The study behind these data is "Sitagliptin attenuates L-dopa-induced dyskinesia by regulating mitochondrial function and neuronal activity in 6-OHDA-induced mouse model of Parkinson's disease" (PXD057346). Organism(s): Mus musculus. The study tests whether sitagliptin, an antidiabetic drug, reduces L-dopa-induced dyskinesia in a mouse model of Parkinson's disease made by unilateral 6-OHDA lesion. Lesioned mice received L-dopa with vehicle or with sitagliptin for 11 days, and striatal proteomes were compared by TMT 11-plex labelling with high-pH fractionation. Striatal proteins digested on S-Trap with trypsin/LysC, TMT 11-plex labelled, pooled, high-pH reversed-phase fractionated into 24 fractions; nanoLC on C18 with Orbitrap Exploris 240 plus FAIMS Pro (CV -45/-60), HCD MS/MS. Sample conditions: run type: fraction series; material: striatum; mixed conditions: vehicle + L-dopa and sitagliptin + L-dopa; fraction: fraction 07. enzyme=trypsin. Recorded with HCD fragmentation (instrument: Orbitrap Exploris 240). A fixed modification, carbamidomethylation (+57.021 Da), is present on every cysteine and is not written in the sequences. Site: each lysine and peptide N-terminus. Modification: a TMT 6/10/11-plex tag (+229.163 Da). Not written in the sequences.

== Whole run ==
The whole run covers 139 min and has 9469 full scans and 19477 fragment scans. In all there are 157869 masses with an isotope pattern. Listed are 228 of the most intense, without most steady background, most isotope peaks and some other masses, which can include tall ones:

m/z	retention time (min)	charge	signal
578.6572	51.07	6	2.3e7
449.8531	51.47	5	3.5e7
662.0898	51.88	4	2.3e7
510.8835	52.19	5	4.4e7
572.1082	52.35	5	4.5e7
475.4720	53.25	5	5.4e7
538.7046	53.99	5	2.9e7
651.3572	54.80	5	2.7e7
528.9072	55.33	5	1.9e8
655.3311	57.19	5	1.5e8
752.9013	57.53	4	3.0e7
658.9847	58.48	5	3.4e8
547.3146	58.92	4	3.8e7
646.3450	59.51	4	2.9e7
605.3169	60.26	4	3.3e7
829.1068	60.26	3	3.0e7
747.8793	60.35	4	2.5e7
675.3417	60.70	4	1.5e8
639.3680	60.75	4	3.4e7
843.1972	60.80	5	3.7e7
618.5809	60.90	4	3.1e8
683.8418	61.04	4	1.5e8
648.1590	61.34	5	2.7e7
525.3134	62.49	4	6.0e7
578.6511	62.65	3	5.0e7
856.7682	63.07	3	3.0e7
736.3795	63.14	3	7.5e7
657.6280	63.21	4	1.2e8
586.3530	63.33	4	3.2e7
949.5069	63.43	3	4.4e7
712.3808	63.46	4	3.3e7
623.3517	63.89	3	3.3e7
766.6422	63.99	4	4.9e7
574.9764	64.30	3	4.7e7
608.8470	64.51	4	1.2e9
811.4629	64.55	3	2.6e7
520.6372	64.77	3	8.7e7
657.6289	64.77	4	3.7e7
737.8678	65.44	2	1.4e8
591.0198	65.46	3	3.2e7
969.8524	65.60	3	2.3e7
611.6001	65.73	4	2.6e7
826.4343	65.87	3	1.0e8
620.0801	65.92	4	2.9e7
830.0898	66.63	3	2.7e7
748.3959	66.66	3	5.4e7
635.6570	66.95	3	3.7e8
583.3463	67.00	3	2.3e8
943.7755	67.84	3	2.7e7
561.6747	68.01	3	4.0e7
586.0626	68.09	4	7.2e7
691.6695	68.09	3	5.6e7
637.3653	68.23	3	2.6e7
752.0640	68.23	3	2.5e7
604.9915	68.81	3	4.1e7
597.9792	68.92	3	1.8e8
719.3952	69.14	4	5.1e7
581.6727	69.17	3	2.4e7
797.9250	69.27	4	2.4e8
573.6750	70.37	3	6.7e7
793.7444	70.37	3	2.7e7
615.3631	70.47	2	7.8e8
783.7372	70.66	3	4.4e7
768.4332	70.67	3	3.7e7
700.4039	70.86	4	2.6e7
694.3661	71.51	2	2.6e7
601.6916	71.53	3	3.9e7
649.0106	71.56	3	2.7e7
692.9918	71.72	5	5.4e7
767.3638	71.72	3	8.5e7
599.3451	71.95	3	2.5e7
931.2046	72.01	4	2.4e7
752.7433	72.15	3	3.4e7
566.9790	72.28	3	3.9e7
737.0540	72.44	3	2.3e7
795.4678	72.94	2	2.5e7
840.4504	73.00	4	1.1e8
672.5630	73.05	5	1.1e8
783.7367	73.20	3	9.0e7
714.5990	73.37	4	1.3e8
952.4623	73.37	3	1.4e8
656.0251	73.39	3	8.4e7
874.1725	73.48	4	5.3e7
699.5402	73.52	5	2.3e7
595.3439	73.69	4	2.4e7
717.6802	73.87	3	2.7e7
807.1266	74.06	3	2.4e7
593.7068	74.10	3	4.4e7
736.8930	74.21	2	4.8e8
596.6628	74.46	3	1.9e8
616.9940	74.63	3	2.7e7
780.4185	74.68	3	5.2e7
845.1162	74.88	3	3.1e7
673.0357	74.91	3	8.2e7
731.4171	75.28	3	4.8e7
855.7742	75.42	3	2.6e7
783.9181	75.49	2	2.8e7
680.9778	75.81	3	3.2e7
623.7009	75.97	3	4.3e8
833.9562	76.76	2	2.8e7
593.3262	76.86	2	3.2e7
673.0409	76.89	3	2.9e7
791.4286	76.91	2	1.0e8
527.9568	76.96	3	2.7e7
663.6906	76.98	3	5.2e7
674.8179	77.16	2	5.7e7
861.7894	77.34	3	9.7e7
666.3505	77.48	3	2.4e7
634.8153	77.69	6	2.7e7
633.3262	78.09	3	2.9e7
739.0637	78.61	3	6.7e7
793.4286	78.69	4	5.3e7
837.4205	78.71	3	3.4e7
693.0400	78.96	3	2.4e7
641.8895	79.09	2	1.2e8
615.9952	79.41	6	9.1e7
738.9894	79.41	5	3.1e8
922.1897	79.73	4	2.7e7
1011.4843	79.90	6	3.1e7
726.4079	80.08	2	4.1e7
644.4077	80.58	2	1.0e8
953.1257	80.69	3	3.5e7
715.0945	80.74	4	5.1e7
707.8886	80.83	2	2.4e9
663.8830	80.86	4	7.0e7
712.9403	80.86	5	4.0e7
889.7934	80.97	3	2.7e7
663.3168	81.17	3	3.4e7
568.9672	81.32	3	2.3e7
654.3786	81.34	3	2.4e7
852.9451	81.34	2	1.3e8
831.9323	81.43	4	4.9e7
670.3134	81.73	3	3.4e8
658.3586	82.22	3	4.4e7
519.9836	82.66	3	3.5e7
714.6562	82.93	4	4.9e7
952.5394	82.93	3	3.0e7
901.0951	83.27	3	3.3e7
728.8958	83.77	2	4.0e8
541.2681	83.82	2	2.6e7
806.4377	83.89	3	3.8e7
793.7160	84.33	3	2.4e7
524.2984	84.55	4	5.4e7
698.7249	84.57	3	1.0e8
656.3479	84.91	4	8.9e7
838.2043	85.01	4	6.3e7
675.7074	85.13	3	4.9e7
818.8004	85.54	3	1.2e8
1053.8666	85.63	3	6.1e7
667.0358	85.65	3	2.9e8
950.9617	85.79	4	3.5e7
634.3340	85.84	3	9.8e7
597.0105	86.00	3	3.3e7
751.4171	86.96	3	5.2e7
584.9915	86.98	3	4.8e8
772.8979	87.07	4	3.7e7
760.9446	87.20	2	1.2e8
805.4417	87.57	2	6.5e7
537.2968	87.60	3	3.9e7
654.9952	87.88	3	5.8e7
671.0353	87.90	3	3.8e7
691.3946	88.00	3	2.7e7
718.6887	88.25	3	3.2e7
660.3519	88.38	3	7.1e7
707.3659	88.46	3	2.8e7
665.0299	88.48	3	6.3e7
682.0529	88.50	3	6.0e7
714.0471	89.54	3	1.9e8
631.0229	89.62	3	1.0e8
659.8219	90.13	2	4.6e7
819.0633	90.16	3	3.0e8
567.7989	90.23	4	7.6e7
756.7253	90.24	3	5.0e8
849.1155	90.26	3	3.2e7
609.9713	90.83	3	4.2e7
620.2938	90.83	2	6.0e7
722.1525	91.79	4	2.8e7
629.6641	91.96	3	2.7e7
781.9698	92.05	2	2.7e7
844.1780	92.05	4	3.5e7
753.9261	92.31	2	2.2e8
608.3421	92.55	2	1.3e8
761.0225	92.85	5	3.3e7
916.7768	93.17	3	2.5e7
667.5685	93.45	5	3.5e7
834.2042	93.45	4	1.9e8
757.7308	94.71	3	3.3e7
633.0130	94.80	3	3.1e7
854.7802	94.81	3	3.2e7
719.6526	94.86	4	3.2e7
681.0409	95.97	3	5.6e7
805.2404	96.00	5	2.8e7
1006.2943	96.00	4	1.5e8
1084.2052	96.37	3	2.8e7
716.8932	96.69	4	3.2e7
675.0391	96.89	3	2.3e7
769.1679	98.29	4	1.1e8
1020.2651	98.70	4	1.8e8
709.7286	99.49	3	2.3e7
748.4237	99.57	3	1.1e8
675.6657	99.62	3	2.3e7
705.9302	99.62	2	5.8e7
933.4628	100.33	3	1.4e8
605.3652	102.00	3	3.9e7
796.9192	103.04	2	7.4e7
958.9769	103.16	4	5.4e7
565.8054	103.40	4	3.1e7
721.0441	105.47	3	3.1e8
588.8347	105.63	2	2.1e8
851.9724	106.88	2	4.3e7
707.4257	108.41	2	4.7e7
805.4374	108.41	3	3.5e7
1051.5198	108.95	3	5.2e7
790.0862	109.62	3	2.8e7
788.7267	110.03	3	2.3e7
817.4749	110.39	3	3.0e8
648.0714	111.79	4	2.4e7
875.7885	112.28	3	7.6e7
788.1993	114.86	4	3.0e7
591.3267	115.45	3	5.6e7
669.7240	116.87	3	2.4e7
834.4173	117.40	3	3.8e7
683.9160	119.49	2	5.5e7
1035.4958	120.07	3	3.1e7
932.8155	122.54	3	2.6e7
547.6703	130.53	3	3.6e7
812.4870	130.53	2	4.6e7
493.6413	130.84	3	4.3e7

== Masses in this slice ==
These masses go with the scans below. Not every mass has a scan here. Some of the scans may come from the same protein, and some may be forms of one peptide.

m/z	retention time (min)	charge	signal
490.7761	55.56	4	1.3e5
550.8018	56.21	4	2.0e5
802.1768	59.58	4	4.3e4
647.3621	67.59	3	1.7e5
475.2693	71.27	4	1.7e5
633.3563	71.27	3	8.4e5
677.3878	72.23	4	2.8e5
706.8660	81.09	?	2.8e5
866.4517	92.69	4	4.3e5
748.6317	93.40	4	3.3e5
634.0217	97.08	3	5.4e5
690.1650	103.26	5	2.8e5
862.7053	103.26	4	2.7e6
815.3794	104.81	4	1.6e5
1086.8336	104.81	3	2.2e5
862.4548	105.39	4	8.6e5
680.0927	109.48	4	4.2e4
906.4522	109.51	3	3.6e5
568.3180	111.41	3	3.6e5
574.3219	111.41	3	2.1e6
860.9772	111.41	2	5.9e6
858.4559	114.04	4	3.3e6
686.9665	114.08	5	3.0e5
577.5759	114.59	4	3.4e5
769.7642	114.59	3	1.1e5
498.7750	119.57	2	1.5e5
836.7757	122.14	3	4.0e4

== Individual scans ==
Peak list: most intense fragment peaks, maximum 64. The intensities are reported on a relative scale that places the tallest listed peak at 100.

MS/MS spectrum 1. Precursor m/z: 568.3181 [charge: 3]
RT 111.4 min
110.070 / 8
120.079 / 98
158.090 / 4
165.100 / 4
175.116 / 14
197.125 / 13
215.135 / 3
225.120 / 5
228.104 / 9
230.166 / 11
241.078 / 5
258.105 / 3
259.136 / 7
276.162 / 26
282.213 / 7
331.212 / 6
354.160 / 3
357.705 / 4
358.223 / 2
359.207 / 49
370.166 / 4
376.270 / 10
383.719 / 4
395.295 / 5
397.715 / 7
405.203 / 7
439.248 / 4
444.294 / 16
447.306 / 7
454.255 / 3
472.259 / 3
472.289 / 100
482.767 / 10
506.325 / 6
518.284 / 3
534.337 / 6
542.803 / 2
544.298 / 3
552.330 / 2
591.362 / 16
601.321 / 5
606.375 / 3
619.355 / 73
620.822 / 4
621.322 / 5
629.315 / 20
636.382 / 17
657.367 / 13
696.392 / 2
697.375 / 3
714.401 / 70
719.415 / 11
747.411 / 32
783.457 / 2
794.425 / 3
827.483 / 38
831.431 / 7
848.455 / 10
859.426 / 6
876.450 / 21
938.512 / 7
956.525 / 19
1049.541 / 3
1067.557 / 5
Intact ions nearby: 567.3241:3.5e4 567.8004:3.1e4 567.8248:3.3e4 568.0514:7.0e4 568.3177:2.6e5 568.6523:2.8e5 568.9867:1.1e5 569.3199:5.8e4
Peaks accounted for: 120.08 (imm. F), 158.09 (y1-NH3), 175.12 (y1), 197.13 (int. LT(-h2o)), 230.17 (whole tag), 258.11 (int. QE), 259.14 (y2-NH3), 276.16 (y2), 331.21 (a1), 357.71 (y6++), 359.21 (b1), 405.20 (y3), 439.25 (int. ELLT(-h2o)), 444.29 (a2), 472.29 (b2), 518.28 (y4), 591.36 (a3), 601.32 (y5), 619.36 (b3), 696.39 (y6-H2O), 697.38 (y6-NH3), 714.40 (y6), 719.42 (a4), 747.41 (b4), 827.48 (y7), 848.46 (a5), 859.43 (b5-NH3), 876.45 (b5), 938.51 (y8-H2O), 956.53 (y8), 1067.56 (y9-NH3)
Ranking:
#1 ELFQELLT(-h2o)LETR, strong
From: GTP-binding protein Di-Ras1 (Diras1, Q91Z61)

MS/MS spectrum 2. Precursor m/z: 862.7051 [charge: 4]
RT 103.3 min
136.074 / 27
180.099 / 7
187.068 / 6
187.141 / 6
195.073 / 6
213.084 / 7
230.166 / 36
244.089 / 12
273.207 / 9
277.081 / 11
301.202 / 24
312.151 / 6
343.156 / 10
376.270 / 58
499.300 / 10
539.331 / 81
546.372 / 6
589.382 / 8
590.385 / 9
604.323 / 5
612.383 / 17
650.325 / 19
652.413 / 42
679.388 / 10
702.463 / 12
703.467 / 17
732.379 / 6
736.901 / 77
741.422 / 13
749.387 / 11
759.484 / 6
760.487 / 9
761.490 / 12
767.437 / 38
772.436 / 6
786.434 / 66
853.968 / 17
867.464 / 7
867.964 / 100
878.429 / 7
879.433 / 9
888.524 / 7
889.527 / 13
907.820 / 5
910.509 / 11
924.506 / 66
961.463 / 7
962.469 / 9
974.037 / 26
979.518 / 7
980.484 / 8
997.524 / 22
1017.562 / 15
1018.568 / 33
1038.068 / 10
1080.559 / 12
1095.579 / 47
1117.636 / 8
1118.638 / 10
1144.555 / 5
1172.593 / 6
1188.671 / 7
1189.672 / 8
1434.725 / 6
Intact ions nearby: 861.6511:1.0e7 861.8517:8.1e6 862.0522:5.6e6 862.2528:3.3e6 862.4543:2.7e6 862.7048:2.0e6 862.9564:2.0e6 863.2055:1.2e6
Peaks accounted for: 136.07 (imm. Y), 230.17 (whole tag), 244.09 (int. QD), 273.21 (a1), 277.08 (int. M(ox)E), 301.20 (b1), 343.16 (int. VQD), 376.27 (y1), 499.30 (b3), 539.33 (y2), 604.32 (int. MKD), 612.38 (b4), 652.41 (y3), 679.39 (b8++), 732.38 (int. QMKD), 736.90 (b9++), 741.42 (b5), 767.44 (y4), 786.43 (b10++), 867.96 (b11++), 924.51 (b12++), 974.04 (b13++), 979.52 (y6-H2O), 997.52 (y6), 1038.07 (b14++), 1080.56 (y7-CH4SO), 1095.58 (b15++), 1144.56 (y7)
Ranking:
#1 APTIEQMKDVYIVQDLM(ox)ETDLYK with an M+1 precursor, very strong
From: Mitogen-activated protein kinase 1 (Mapk1, P63085)

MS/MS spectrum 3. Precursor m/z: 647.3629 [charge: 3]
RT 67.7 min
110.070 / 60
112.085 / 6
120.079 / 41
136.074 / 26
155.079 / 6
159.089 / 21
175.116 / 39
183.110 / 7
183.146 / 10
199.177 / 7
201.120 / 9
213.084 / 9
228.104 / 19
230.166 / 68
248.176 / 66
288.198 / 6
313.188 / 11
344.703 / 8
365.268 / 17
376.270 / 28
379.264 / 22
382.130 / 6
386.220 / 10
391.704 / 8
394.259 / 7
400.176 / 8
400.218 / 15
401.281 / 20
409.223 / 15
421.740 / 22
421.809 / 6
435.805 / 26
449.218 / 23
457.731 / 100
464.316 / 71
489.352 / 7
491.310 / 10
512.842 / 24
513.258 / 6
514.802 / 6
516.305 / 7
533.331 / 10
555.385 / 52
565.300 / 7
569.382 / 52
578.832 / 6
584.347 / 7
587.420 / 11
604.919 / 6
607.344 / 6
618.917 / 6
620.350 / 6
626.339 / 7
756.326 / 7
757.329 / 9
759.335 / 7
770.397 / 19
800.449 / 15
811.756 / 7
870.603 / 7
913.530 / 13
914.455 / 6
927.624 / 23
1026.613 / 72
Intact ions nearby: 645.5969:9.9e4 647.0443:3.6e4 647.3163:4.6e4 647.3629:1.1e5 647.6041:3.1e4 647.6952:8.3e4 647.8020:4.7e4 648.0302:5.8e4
Peaks accounted for: 110.07 (imm. H), 112.09 (imm. R-NH3), 120.08 (imm. F), 175.12 (y1), 230.17 (whole tag), 288.20 (y2), 382.13 (int. HEN(deam)), 391.70 (b4-NH3++), 400.18 (int. GIND), 400.22 (b4++), 401.28 (y3), 449.22 (b5-NH3++), 457.73 (b5++), 516.31 (y4), 533.33 (b2), 770.40 (b11++), 800.45 (y7), 913.53 (y8), 914.46 (b5), 1026.61 (y9)
Ranking:
#1 FRHEN(deam)IIGINDIIR, very strong
From: Mitogen-activated protein kinase 1 (Mapk1, P63085)

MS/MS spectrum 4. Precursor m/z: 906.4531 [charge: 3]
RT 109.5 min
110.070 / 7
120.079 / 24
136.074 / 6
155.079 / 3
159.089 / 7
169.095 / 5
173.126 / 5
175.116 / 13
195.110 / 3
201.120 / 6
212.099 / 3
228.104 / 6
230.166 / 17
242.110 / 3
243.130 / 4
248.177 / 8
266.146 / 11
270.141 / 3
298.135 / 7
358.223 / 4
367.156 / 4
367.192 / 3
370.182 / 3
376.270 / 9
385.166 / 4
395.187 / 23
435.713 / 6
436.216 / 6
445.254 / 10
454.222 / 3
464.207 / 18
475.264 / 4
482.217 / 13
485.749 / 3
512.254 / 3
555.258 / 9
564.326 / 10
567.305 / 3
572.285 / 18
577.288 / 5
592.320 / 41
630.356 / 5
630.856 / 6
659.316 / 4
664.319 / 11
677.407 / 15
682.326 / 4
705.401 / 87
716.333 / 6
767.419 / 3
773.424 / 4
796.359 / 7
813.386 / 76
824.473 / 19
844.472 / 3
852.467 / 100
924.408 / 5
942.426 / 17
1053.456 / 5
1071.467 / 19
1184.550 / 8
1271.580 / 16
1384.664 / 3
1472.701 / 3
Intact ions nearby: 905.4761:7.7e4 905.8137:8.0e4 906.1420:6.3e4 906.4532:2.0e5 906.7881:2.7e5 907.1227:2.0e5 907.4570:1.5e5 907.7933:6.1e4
Peaks accounted for: 120.08 (imm. F), 155.08 (int. PG), 159.09 (imm. W), 169.10 (int. PA), 173.13 (int. SL-CO), 175.12 (y1), 195.11 (int. PP), 201.12 (int. SL), 212.10 (int. PGG), 230.17 (whole tag), 242.11 (int. PGS), 243.13 (int. LE), 266.15 (int. PPA), 298.14 (int. PAE), 358.22 (b2), 385.17 (int. PAES), 395.19 (int. PPAE), 445.25 (b3), 482.22 (int. PPAES), 555.26 (y5-NH3), 564.33 (a4), 572.29 (y5), 592.32 (b4), 659.32 (y6), 677.41 (a5), 705.40 (b5), 716.33 (y7), 796.36 (y8-NH3), 813.39 (y8), 824.47 (a6), 852.47 (b6), 942.43 (y9), 1053.46 (y10-H2O), 1071.47 (y10), 1184.55 (y11), 1271.58 (y12), 1384.66 (y13)
Ranking:
#1 GASFLFPPAESLSLEEPGSPGGWR, very strong
From: Kinase (Itpkb, B2RXC2)

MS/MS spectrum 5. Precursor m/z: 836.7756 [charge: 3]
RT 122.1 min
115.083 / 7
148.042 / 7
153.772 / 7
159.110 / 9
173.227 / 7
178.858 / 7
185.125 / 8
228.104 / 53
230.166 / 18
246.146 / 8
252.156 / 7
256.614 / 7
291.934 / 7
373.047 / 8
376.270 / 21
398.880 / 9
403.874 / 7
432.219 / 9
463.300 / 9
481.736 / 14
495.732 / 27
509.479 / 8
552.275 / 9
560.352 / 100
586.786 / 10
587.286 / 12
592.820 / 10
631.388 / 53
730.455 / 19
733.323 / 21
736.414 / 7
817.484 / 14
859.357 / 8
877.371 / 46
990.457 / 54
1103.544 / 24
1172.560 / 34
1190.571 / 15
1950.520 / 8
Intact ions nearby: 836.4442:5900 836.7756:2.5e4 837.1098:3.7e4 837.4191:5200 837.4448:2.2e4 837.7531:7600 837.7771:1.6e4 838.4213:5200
Peaks accounted for: 185.13 (int. AL), 230.17 (whole tag), 376.27 (y1), 432.22 (b2), 463.30 (y2), 560.35 (y3), 631.39 (y4), 730.46 (y5), 733.32 (b4), 817.48 (y6), 859.36 (b6-H2O), 877.37 (b6), 990.46 (b7), 1103.54 (b8), 1172.56 (b9-H2O), 1190.57 (b9)
Ranking:
#1 DSWN(deam)SGIISVMSALSVAPSK, strong
From: MICOS complex subunit MIC13 (Micos13, Q8R404)

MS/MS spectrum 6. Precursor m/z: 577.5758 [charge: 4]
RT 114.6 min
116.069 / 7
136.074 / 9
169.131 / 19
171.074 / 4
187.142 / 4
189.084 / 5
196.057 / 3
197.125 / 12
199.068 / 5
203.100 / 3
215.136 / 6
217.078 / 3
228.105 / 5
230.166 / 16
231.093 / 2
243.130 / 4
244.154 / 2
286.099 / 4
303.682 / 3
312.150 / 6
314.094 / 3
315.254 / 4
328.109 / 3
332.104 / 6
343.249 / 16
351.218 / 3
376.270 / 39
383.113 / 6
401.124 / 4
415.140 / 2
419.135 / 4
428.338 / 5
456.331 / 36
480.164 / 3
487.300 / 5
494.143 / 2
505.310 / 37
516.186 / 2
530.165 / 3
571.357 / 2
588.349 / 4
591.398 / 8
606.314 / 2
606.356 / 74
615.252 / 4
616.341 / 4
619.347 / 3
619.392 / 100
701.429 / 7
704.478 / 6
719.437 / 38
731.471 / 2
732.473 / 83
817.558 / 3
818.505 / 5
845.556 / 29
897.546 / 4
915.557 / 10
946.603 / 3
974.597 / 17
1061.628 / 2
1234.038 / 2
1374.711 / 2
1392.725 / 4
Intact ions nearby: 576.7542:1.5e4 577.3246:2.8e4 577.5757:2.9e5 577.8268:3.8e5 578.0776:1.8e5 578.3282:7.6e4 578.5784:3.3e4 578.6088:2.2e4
Peaks accounted for: 136.07 (imm. Y), 169.13 (int. PV-CO), 171.07 (int. ST-H2O), 187.14 (int. IT-CO), 189.08 (int. ST), 197.13 (int. PV), 199.07 (int. ES-H2O), 203.10 (int. TE-CO), 215.14 (int. IT), 217.08 (int. ES), 230.17 (whole tag), 231.09 (int. TE), 243.13 (int. LE), 244.15 (y2-H2O++), 303.68 (y3++), 312.15 (int. DPV), 314.09 (int. TDD-H2O), 315.25 (a1), 328.11 (int. DDP), 332.10 (int. TDD), 343.25 (b1), 351.22 (y4-H2O++), 376.27 (y1), 419.14 (int. STDD), 428.34 (a2), 456.33 (b2), 487.30 (y2-H2O), 505.31 (y2), 588.35 (y3-H2O), 591.40 (a3), 606.36 (y3), 619.39 (b3), 701.43 (y4-H2O), 704.48 (a4), 719.44 (y4), 732.47 (b4), 817.56 (a5), 818.51 (y5), 845.56 (b5), 897.55 (y6-H2O), 915.56 (y6), 946.60 (a6), 974.60 (b6), 1061.63 (b7), 1374.71 (b10-H2O), 1392.73 (b10)
Ranking:
#1 LLYLLESTDDPVITEK, very strong
From: Armadillo repeat-containing protein 10 (Armc10, Q9D0L7)

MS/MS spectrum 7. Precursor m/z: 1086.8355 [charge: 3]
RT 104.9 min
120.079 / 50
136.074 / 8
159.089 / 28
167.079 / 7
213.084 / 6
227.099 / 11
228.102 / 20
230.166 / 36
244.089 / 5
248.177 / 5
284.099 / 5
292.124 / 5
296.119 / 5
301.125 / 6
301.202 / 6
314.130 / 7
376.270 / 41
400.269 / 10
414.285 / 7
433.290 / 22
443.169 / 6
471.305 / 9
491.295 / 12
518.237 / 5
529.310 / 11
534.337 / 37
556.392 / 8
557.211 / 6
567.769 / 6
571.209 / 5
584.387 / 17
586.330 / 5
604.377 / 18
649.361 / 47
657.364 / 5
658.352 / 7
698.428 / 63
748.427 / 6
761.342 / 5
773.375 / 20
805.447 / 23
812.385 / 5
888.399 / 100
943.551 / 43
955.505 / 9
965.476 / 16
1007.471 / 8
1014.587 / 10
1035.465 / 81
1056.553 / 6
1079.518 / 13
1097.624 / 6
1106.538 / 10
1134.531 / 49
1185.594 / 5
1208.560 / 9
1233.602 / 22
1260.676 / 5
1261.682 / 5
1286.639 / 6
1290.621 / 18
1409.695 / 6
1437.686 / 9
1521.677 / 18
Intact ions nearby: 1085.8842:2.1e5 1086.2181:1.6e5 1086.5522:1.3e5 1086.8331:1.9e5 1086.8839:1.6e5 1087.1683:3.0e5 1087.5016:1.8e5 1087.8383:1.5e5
Peaks accounted for: 120.08 (imm. F), 159.09 (imm. W), 230.17 (whole tag), 244.09 (int. EN), 296.12 (int. PSE-H2O), 301.13 (int. WN), 301.20 (b1), 314.13 (int. PSE), 376.27 (y1), 400.27 (b2), 433.29 (y2), 443.17 (int. PSEE), 529.31 (b3), 534.34 (y3), 557.21 (int. PSEEN), 649.36 (y4), 658.35 (b4), 748.43 (y5), 761.34 (y12++), 773.38 (b5), 805.45 (y6), 888.40 (b6), 965.48 (y7), 1007.47 (a7), 1035.47 (b7), 1079.52 (y8), 1106.54 (a8), 1134.53 (b8), 1208.56 (y9), 1233.60 (b9), 1290.62 (b10), 1409.70 (a11), 1437.69 (b11), 1521.68 (y12)
Ranking:
#1 AVEEDDFVVGFWNPSEENCGVDTGK, very strong
From: Endoribonuclease Dicer (Dicer1, Q8R418)

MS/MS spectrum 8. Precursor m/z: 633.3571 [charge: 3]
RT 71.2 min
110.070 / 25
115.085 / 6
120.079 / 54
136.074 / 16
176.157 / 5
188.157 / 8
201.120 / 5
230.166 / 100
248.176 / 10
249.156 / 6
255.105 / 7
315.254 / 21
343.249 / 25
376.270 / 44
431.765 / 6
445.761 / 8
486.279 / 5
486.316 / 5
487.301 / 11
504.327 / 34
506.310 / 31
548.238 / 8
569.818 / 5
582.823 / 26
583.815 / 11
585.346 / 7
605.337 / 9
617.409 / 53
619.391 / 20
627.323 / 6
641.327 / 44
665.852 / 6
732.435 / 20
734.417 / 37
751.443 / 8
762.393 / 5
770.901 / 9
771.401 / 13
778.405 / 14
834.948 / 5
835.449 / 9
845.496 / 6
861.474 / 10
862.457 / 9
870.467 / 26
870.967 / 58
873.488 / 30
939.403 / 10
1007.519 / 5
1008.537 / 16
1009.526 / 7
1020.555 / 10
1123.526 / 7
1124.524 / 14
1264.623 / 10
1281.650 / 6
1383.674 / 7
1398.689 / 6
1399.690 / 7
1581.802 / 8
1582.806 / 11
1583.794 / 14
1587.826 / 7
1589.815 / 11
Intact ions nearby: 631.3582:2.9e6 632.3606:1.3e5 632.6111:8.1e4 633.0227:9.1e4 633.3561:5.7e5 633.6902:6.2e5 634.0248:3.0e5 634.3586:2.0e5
Peaks accounted for: 120.08 (imm. F), 136.07 (imm. Y), 230.17 (whole tag), 315.25 (a1), 343.25 (b1), 376.27 (y1), 445.76 (b5++), 486.32 (y2-H2O), 487.30 (y2-NH3), 504.33 (y2), 506.31 (b2), 548.24 (int. DRFE), 582.82 (y7++), 583.82 (b7++), 617.41 (y3), 619.39 (b3), 641.33 (b8++), 732.44 (y4), 734.42 (b4), 778.41 (y10++), 861.47 (y5), 873.49 (b5-NH3), 1008.54 (y6), 1020.56 (b6-NH3), 1264.62 (b8-NH3), 1281.65 (b8)
Ranking:
#1 IYIDRFEDLQK, very strong
From: ARL14 effector protein (Arl14ep, Q8BIX3)

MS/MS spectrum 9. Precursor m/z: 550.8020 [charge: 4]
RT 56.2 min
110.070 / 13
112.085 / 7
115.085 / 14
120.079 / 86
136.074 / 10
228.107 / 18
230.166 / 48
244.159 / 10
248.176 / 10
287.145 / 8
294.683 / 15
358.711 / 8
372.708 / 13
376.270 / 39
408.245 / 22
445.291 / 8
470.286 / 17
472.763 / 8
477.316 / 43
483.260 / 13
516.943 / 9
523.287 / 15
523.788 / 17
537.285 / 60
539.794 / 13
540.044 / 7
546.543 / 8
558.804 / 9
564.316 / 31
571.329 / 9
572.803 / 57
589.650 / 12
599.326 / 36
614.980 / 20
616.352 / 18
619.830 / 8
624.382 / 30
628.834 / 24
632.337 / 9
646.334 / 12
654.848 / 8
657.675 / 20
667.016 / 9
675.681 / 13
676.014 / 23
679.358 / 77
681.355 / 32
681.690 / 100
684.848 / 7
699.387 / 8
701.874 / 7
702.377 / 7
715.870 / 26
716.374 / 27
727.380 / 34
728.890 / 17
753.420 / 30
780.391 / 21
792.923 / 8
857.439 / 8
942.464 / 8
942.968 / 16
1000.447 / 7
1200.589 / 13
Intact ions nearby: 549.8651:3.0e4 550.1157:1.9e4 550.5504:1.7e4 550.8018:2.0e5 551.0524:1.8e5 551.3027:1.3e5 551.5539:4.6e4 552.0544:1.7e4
Peaks accounted for: 112.09 (imm. R-NH3), 120.08 (imm. F), 230.17 (whole tag), 244.16 (b2++), 372.71 (b4++), 376.27 (y1), 470.29 (b2-NH3), 472.76 (b6++), 477.32 (y2), 483.26 (b10+++), 537.29 (b7++), 546.54 (prec-NH3++++), 564.32 (y7++), 572.80 (b8++), 599.33 (b3-NH3), 616.35 (b3), 619.83 (y8-H2O++), 624.38 (y3), 628.83 (y8++), 646.33 (b9++), 679.36 (y9++), 715.87 (b10-NH3++), 716.37 (b10-NH3++ isotope), 727.38 (b4-NH3), 728.89 (y10++), 753.42 (y4), 780.39 (b11-NH3++), 792.92 (y11++), 857.44 (y12++)
Ranking:
#1 TREQVTEAFREFTK, very strong
From: Kinase (Itpkb, B2RXC2)

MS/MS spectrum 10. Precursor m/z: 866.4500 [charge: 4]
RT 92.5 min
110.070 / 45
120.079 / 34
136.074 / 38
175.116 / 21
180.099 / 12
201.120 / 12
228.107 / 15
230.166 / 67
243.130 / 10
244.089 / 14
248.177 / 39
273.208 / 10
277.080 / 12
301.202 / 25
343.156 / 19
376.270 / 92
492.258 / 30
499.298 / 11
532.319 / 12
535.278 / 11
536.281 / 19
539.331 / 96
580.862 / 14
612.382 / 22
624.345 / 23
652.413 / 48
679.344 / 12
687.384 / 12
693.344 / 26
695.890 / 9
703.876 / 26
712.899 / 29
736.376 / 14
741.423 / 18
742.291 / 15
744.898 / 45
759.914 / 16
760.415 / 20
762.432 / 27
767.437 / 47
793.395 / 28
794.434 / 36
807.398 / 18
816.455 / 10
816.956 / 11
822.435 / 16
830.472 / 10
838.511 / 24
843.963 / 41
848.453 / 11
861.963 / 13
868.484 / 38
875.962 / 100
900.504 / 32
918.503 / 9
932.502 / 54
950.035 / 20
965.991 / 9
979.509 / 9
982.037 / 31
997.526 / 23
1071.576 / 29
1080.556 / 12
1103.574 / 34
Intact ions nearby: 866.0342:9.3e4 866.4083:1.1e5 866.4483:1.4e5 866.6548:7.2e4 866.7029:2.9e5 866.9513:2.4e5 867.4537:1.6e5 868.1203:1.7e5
Peaks accounted for: 136.07 (imm. Y), 230.17 (whole tag), 243.13 (int. IE), 244.09 (int. QD), 273.21 (a1), 277.08 (int. M(ox)E), 301.20 (b1), 343.16 (int. VQD), 376.27 (y1), 499.30 (b3), 539.33 (y2), 612.38 (b4), 652.41 (y3), 687.38 (b8++), 741.42 (b5), 744.90 (b9++), 767.44 (y4), 794.43 (b10++), 868.48 (y5), 875.96 (b11++), 932.50 (b12++), 979.51 (y6-H2O), 982.04 (b13++), 997.53 (y6), 1080.56 (y7-CH4SO), 1103.57 (b15++)
Ranking:
#1 APTIEQM(ox)KDVYIVQDLM(ox)ETDLYK, very strong
From: Mitogen-activated protein kinase 1 (Mapk1, P63085)

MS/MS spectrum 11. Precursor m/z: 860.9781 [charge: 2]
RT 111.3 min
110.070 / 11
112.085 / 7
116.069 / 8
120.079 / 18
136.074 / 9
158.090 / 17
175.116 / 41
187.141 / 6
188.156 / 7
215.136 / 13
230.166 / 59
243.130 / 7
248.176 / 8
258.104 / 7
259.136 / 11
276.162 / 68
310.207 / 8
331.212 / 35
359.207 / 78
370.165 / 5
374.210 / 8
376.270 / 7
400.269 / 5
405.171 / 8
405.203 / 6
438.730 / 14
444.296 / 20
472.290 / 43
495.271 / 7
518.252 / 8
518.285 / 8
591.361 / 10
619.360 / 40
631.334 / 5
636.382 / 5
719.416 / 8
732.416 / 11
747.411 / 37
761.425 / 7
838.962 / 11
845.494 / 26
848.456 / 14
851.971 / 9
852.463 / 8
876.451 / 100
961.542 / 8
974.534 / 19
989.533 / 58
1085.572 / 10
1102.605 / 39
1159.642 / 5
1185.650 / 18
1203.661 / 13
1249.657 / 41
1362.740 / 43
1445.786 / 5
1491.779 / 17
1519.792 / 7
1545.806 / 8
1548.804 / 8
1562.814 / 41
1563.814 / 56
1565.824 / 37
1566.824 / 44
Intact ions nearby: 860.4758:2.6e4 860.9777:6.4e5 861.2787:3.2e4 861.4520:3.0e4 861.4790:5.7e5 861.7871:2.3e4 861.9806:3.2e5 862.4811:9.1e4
Relative to scan 1, this peptide measures about 18.01 Da heavier. The peaks in common include scan 1's b2, b3, b4, b5, y1, y2, y3 and y4. Moved by the same mass: that scan's y6 to 732.42, y7 to 845.49, y8 to 974.53.
Peaks accounted for: 112.09 (imm. R-NH3), 120.08 (imm. F), 158.09 (y1-NH3), 175.12 (y1), 187.14 (int. LT-CO), 215.14 (int. LT), 230.17 (whole tag), 243.13 (int. EL), 258.10 (int. QE), 259.14 (y2-NH3), 276.16 (y2), 331.21 (a1), 359.21 (b1), 405.17 (int. FQE), 405.20 (y3), 444.30 (a2), 472.29 (b2), 518.25 (int. LFQE), 518.29 (y4), 591.36 (a3), 619.36 (b3), 719.42 (a4), 732.42 (y6), 747.41 (b4), 845.49 (y7), 848.46 (a5), 851.97 (prec-H2O++), 852.46 (prec-NH3++), 876.45 (b5), 961.54 (a6), 974.53 (y8), 989.53 (b6), 1085.57 (y9-NH3), 1185.65 (b8-H2O), 1203.66 (b8), 1249.66 (y10), 1362.74 (y11), 1445.79 (b10)
Ranking:
#1 ELFQELLTLETR, very strong
From: GTP-binding protein Di-Ras1 (Diras1, Q91Z61)

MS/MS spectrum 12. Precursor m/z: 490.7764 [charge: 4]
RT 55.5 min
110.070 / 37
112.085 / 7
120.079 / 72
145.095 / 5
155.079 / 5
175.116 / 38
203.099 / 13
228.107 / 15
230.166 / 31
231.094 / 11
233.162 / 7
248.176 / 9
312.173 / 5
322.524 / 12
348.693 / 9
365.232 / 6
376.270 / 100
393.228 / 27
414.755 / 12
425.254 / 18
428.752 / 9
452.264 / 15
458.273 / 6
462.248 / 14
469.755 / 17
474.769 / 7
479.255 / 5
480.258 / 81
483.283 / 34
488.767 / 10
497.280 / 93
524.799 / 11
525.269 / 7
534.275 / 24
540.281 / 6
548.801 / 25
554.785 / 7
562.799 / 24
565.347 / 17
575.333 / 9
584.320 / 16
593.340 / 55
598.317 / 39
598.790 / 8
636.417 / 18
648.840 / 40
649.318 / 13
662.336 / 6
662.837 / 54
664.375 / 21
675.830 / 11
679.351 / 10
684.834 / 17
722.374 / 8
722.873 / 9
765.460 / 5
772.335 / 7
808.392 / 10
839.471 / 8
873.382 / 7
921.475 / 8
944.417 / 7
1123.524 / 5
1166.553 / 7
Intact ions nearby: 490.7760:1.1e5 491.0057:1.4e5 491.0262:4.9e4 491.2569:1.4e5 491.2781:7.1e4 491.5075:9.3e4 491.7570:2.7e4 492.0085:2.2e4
Peaks accounted for: 110.07 (imm. H), 112.09 (imm. R-NH3), 120.08 (imm. F), 230.17 (whole tag), 376.27 (y1), 428.75 (b5++), 458.27 (b2), 488.77 (b6-NH3++), 497.28 (b6++), 562.80 (b7++), 598.32 (b8++), 636.42 (y3), 662.84 (b9++), 765.46 (y4), 839.47 (b5-NH3)
Ranking:
#1 EVIREHMAEFIK, very strong
From: Zinc finger protein 654 (Znf654, Q9DAU9)
Probably co-isolated: YSLATEEIERDLHR (4+), giving 175.12 (y1), 312.17 (y2), 425.25 (y3), 480.26 (b2), 540.28 (y4), 593.34 (b3), 664.38 (b4)

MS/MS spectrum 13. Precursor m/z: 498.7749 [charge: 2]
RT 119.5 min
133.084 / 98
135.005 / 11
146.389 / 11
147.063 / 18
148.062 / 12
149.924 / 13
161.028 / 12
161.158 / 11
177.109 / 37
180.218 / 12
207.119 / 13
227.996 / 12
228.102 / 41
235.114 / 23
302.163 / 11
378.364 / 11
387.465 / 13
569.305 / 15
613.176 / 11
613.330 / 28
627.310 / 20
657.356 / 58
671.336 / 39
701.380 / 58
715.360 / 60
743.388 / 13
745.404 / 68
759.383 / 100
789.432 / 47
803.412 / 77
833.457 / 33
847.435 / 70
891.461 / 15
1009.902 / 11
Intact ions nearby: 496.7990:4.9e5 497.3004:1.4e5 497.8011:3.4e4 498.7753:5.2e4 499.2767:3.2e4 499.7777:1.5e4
Peaks accounted for: -
Ranking: no confident match

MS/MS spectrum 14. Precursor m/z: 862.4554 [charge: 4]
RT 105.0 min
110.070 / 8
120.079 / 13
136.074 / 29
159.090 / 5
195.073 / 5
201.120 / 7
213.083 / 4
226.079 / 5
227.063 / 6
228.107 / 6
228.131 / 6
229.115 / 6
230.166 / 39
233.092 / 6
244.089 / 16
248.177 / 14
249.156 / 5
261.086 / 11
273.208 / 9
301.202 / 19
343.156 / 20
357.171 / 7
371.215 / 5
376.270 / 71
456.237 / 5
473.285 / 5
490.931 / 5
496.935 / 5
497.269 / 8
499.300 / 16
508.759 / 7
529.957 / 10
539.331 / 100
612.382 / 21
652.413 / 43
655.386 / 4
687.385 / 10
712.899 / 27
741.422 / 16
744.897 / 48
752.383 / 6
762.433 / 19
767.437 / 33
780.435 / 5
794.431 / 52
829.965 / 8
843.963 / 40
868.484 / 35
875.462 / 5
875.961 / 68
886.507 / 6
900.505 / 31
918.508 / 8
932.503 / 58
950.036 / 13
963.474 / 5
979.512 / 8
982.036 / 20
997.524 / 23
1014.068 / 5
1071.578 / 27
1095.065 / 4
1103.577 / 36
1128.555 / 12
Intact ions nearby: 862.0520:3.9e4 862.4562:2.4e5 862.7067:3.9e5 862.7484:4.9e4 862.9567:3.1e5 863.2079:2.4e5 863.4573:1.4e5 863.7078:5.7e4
Compared with scan 10, this peptide measures about 15.98 Da lighter. The peaks in common include scan 10's b13++, b15++, y1, y2, y3, y4, y5 and y6.
Peaks accounted for: 136.07 (imm. Y), 201.12 (int. DL-CO), 228.13 (int. VQ), 229.12 (int. DL), 230.17 (whole tag), 233.09 (int. ME-CO), 244.09 (int. QD), 261.09 (int. ME), 273.21 (a1), 301.20 (b1), 343.16 (int. VQD), 357.17 (int. QDL), 376.27 (y1), 456.24 (int. IVQD), 473.29 (int. KD), 499.30 (b3), 539.33 (y2), 612.38 (b4), 652.41 (y3), 687.39 (b8++), 741.42 (b5), 744.90 (b9++), 767.44 (y4), 794.43 (b10++), 868.48 (y5), 875.96 (b11++), 932.50 (b12++), 979.51 (y6-H2O), 982.04 (b13++), 997.52 (y6), 1095.07 (b15-NH3++), 1103.58 (b15++), 1128.56 (y7)
Ranking:
#1 APTIEQM(ox)KDVYIVQDLMETDLYK, very strong
From: Mitogen-activated protein kinase 1 (Mapk1, P63085)

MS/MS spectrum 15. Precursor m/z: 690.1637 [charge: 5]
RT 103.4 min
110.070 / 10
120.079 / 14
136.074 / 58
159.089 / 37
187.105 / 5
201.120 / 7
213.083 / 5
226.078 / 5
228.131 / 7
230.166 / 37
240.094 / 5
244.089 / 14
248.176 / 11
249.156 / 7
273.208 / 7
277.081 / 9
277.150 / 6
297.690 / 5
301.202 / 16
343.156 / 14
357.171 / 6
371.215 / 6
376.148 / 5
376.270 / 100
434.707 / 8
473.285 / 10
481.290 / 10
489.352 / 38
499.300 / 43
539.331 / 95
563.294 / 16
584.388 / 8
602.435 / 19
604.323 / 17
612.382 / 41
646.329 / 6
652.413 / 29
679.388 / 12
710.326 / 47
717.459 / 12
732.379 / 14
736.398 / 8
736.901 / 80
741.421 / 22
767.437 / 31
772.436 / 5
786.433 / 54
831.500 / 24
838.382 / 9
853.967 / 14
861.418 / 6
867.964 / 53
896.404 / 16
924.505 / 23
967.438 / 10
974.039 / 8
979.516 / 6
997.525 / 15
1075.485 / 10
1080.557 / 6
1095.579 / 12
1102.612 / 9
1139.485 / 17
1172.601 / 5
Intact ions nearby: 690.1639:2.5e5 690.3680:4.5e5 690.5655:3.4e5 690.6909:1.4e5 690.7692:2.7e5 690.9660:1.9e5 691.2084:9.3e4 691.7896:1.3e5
The same neutral mass as scan 14, at another charge, but 2 min earlier. A modification may sit on another residue here, which would move the fragments between the two sites. The peaks in common include scan 14's b3, b4, b5, y1, y2, y3, y4 and y6.
Peaks accounted for: 136.07 (imm. Y), 228.13 (int. VQ), 230.17 (whole tag), 244.09 (int. QD), 249.16 (int. YI-CO), 273.21 (a1), 277.08 (int. M(ox)E), 277.15 (int. YI), 301.20 (b1), 343.16 (int. VQD), 357.17 (int. QDL), 376.15 (int. DLM(ox)), 376.27 (y1), 473.29 (int. KD), 481.29 (b3-H2O), 499.30 (b3), 539.33 (y2), 584.39 (a4), 604.32 (int. MKD), 612.38 (b4), 652.41 (y3), 679.39 (b8++), 732.38 (int. QMKD), 736.90 (b9++), 741.42 (b5), 767.44 (y4), 786.43 (b10++), 867.96 (b11++), 924.51 (b12++), 974.04 (b13++), 979.52 (y6-H2O), 997.53 (y6), 1080.56 (y7-CH4SO), 1095.58 (b15++)
Ranking:
#1 APTIEQMKDVYIVQDLM(ox)ETDLYK, very strong
From: Mitogen-activated protein kinase 1 (Mapk1, P63085)

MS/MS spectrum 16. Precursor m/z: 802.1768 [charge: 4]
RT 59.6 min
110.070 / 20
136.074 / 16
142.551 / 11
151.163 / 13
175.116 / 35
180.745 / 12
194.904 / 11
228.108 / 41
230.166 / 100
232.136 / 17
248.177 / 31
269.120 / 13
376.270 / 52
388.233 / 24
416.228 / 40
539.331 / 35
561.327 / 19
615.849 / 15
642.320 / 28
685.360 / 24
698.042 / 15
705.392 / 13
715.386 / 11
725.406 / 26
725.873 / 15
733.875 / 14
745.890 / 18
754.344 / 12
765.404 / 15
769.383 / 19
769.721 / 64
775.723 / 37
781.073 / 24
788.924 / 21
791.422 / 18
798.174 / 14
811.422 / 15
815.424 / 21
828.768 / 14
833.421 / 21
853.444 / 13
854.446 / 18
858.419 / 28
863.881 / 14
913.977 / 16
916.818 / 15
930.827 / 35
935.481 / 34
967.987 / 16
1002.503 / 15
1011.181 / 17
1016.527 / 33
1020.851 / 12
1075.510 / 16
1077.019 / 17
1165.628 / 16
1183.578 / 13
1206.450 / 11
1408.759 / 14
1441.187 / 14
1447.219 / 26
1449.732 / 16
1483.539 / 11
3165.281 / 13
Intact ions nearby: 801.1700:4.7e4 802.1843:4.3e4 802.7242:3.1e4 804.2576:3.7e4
Peaks accounted for: 136.07 (imm. Y), 230.17 (whole tag), 376.27 (y1), 388.23 (a2), 416.23 (b2), 539.33 (y2), 685.36 (b5), 715.39 (b9++), 725.41 (y3), 765.40 (y15+++), 788.92 (y11++), 815.42 (b11++), 853.44 (y12++), 854.45 (y4), 930.83 (y20+++), 1165.63 (y7)
Ranking:
#1 GEPATLNCKAEGRPTPTIEWYK, very strong
From: Roundabout homolog 1 (Robo1, O89026)

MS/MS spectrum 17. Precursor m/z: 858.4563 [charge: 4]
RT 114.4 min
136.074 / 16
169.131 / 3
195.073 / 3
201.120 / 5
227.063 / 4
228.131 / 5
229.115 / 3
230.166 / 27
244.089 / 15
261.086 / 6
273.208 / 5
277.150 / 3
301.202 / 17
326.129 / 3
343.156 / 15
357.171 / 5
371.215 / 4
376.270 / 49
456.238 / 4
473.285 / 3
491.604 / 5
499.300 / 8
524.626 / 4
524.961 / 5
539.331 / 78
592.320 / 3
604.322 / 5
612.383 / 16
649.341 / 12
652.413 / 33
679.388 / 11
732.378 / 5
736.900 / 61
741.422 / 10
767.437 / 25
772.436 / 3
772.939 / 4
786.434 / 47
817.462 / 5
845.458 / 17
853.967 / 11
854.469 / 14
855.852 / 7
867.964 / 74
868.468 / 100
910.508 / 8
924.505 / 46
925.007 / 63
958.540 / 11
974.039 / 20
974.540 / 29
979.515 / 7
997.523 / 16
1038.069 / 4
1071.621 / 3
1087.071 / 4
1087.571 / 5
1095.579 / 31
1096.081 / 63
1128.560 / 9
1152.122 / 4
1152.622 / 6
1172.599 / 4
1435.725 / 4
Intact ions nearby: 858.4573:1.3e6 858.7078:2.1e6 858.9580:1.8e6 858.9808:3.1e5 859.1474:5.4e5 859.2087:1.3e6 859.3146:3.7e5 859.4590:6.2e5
Against scan 15, the neutral mass is about 15.99 Da lighter. Shared peaks include scan 15's b12++, b13++, b15++, y1, y2, y3, y4 and y6.
Peaks accounted for: 136.07 (imm. Y), 201.12 (int. DL-CO), 228.13 (int. VQ), 229.12 (int. DL), 230.17 (whole tag), 244.09 (int. QD), 261.09 (int. ME), 273.21 (a1), 277.15 (int. YI), 301.20 (b1), 343.16 (int. VQD), 357.17 (int. QDL), 376.27 (y1), 456.24 (int. IVQD), 473.29 (int. KD), 499.30 (b3), 539.33 (y2), 604.32 (int. MKD), 612.38 (b4), 652.41 (y3), 679.39 (b8++), 732.38 (int. QMKD), 736.90 (b9++), 741.42 (b5), 767.44 (y4), 786.43 (b10++), 867.96 (b11++), 868.47 (b11++ isotope), 924.51 (b12++), 925.01 (b12++ isotope), 974.04 (b13++), 974.54 (b13++ isotope), 979.52 (y6-H2O), 997.52 (y6), 1038.07 (b14++), 1087.07 (b15-NH3++), 1087.57 (b15-NH3++ isotope), 1095.58 (b15++), 1096.08 (b15++ isotope), 1128.56 (y7), 1152.12 (b16++), 1152.62 (b16++ isotope)
Ranking:
#1 APTIEQMKDVYIVQDLMETDLYK, very strong
From: Mitogen-activated protein kinase 1 (Mapk1, P63085)

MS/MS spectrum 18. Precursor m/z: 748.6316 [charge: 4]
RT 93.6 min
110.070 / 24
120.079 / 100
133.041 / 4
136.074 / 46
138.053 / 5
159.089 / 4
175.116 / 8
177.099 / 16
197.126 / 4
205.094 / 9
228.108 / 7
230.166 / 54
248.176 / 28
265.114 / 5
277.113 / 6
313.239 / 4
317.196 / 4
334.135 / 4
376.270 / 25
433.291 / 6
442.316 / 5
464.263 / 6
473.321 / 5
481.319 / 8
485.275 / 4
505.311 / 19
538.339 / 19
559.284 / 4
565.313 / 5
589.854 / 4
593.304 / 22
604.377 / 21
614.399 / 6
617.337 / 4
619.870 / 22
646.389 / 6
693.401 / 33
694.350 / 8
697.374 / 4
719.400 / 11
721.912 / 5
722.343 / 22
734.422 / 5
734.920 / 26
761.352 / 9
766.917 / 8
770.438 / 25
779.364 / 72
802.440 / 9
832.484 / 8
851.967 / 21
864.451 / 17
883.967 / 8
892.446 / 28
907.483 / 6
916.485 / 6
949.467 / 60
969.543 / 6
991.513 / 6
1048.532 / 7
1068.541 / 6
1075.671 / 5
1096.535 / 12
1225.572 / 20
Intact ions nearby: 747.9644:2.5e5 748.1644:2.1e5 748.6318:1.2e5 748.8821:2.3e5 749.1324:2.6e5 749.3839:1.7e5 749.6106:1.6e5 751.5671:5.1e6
Peaks accounted for: 120.08 (imm. F), 136.07 (imm. Y), 177.10 (int. GF-CO), 205.09 (int. GF), 230.17 (whole tag), 277.11 (int. FE), 317.20 (b1), 334.14 (int. GFE), 376.27 (y1), 464.26 (b2), 481.32 (y4++), 505.31 (y2), 538.34 (y5++), 565.31 (a3), 593.30 (b3), 604.38 (y3), 619.87 (y6++), 693.40 (y7++), 694.35 (a4), 722.34 (b4), 734.92 (y8-CH4SO++), 761.35 (b5-H2O), 766.92 (y8++), 770.44 (y9-CH4SO++), 779.36 (b5), 802.44 (y9++), 851.97 (y10-CH4SO++), 864.45 (a6), 883.97 (y10++), 892.45 (b6), 949.47 (b7), 1068.54 (a8), 1075.67 (y5), 1096.54 (b8), 1225.57 (b9)
Ranking:
#1 SFEEGLGFEYAM(ox)FYNKVEK, very strong
From: Acyl-coenzyme A thioesterase THEM4 (Them4, Q3UUI3)

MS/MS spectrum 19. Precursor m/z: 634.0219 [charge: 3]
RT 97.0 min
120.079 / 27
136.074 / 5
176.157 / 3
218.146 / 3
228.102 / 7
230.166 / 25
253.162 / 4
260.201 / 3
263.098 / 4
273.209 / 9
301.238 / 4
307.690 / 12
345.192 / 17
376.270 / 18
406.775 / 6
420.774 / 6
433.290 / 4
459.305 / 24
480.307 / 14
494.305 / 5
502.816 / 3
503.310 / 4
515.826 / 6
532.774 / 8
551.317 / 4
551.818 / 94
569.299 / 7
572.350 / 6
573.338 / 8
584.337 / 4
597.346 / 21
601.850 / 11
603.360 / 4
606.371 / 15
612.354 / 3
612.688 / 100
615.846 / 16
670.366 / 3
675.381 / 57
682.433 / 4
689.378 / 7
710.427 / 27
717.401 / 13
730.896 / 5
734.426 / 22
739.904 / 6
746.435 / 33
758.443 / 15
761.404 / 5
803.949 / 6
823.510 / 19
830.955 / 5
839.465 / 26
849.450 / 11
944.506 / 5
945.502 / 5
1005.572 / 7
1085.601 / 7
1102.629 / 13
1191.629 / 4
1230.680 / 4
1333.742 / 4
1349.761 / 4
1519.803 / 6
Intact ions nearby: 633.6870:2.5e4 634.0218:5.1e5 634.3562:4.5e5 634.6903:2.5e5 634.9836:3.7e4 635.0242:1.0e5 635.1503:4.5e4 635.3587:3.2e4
Peaks accounted for: 120.08 (imm. F), 230.17 (whole tag), 307.69 (b3++), 345.19 (b1), 376.27 (y1), 420.77 (b5++), 459.31 (y2-CH4SO), 494.31 (b6++), 551.82 (b7++), 597.35 (b3-NH3), 606.37 (y3-CH4SO), 612.69 (prec-CH4SO+++), 615.85 (b8++), 670.37 (y3), 689.38 (b9++), 710.43 (b4-NH3), 734.43 (y4-CH4SO), 823.51 (b5-NH3), 849.45 (y5-CH4SO), 1085.60 (b7-NH3), 1102.63 (b7), 1230.68 (b8)
Ranking:
#1 DLRLLFDQFM(ox)K, very strong
From: Acyl-coenzyme A thioesterase THEM4 (Them4, Q3UUI3)

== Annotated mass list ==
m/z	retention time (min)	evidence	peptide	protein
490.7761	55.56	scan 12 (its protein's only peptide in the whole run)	EVIREHMAEFIK	Znf654 (rests on one peptide)
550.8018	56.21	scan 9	TREQVTEAFREFTK	Itpkb
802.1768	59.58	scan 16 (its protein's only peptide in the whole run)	GEPATLNCKAEGRPTPTIEWYK	Robo1 (rests on one peptide)
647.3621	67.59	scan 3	FRHEN(deam)IIGINDIIR	Mapk1
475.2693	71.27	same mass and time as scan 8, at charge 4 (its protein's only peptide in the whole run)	IYIDRFEDLQK	Arl14ep (rests on one peptide)
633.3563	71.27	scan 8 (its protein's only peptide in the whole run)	IYIDRFEDLQK	Arl14ep (rests on one peptide)
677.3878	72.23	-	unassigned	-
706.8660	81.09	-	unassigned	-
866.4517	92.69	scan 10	APTIEQM(ox)KDVYIVQDLM(ox)ETDLYK	Mapk1
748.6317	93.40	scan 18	SFEEGLGFEYAM(ox)FYNKVEK	Them4
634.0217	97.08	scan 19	DLRLLFDQFM(ox)K	Them4
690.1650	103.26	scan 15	APTIEQMKDVYIVQDLM(ox)ETDLYK	Mapk1
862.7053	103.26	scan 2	APTIEQMKDVYIVQDLM(ox)ETDLYK with an M+1 precursor	Mapk1
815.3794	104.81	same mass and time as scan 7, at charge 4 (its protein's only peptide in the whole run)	AVEEDDFVVGFWNPSEENCGVDTGK	Dicer1 (rests on one peptide)
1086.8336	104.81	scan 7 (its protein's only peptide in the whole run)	AVEEDDFVVGFWNPSEENCGVDTGK	Dicer1 (rests on one peptide)
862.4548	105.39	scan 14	APTIEQM(ox)KDVYIVQDLMETDLYK	Mapk1
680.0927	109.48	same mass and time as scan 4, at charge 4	GASFLFPPAESLSLEEPGSPGGWR	Itpkb
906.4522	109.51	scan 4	GASFLFPPAESLSLEEPGSPGGWR	Itpkb
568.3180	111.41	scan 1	ELFQELLT(-h2o)LETR	Diras1
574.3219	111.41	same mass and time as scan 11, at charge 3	ELFQELLTLETR	Diras1
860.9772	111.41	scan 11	ELFQELLTLETR	Diras1
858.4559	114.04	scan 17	APTIEQMKDVYIVQDLMETDLYK	Mapk1
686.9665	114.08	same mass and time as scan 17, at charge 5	APTIEQMKDVYIVQDLMETDLYK	Mapk1
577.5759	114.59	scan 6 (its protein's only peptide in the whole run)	LLYLLESTDDPVITEK	Armc10 (rests on one peptide)
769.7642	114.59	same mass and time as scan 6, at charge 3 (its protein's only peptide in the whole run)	LLYLLESTDDPVITEK	Armc10 (rests on one peptide)
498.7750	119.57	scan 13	unassigned	-
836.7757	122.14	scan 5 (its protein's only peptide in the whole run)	DSWN(deam)SGIISVMSALSVAPSK	Micos13 (rests on one peptide)

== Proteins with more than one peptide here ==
- Scans 2, 3, 10, 14, 15 and 17: 2 peptides of Mitogen-activated protein kinase 1 (Mapk1, P63085). These scans cover residues 76-112 of its 358 residues.
- Scans 4 and 9: 2 peptides of Kinase (Itpkb, B2RXC2). These scans cover residues 52-75 and 828-841 of its 942 residues.
- Scans 18 and 19: 2 peptides of Acyl-coenzyme A thioesterase THEM4 (Them4, Q3UUI3). These scans cover residues 47-57 and 105-123 of its 230 residues.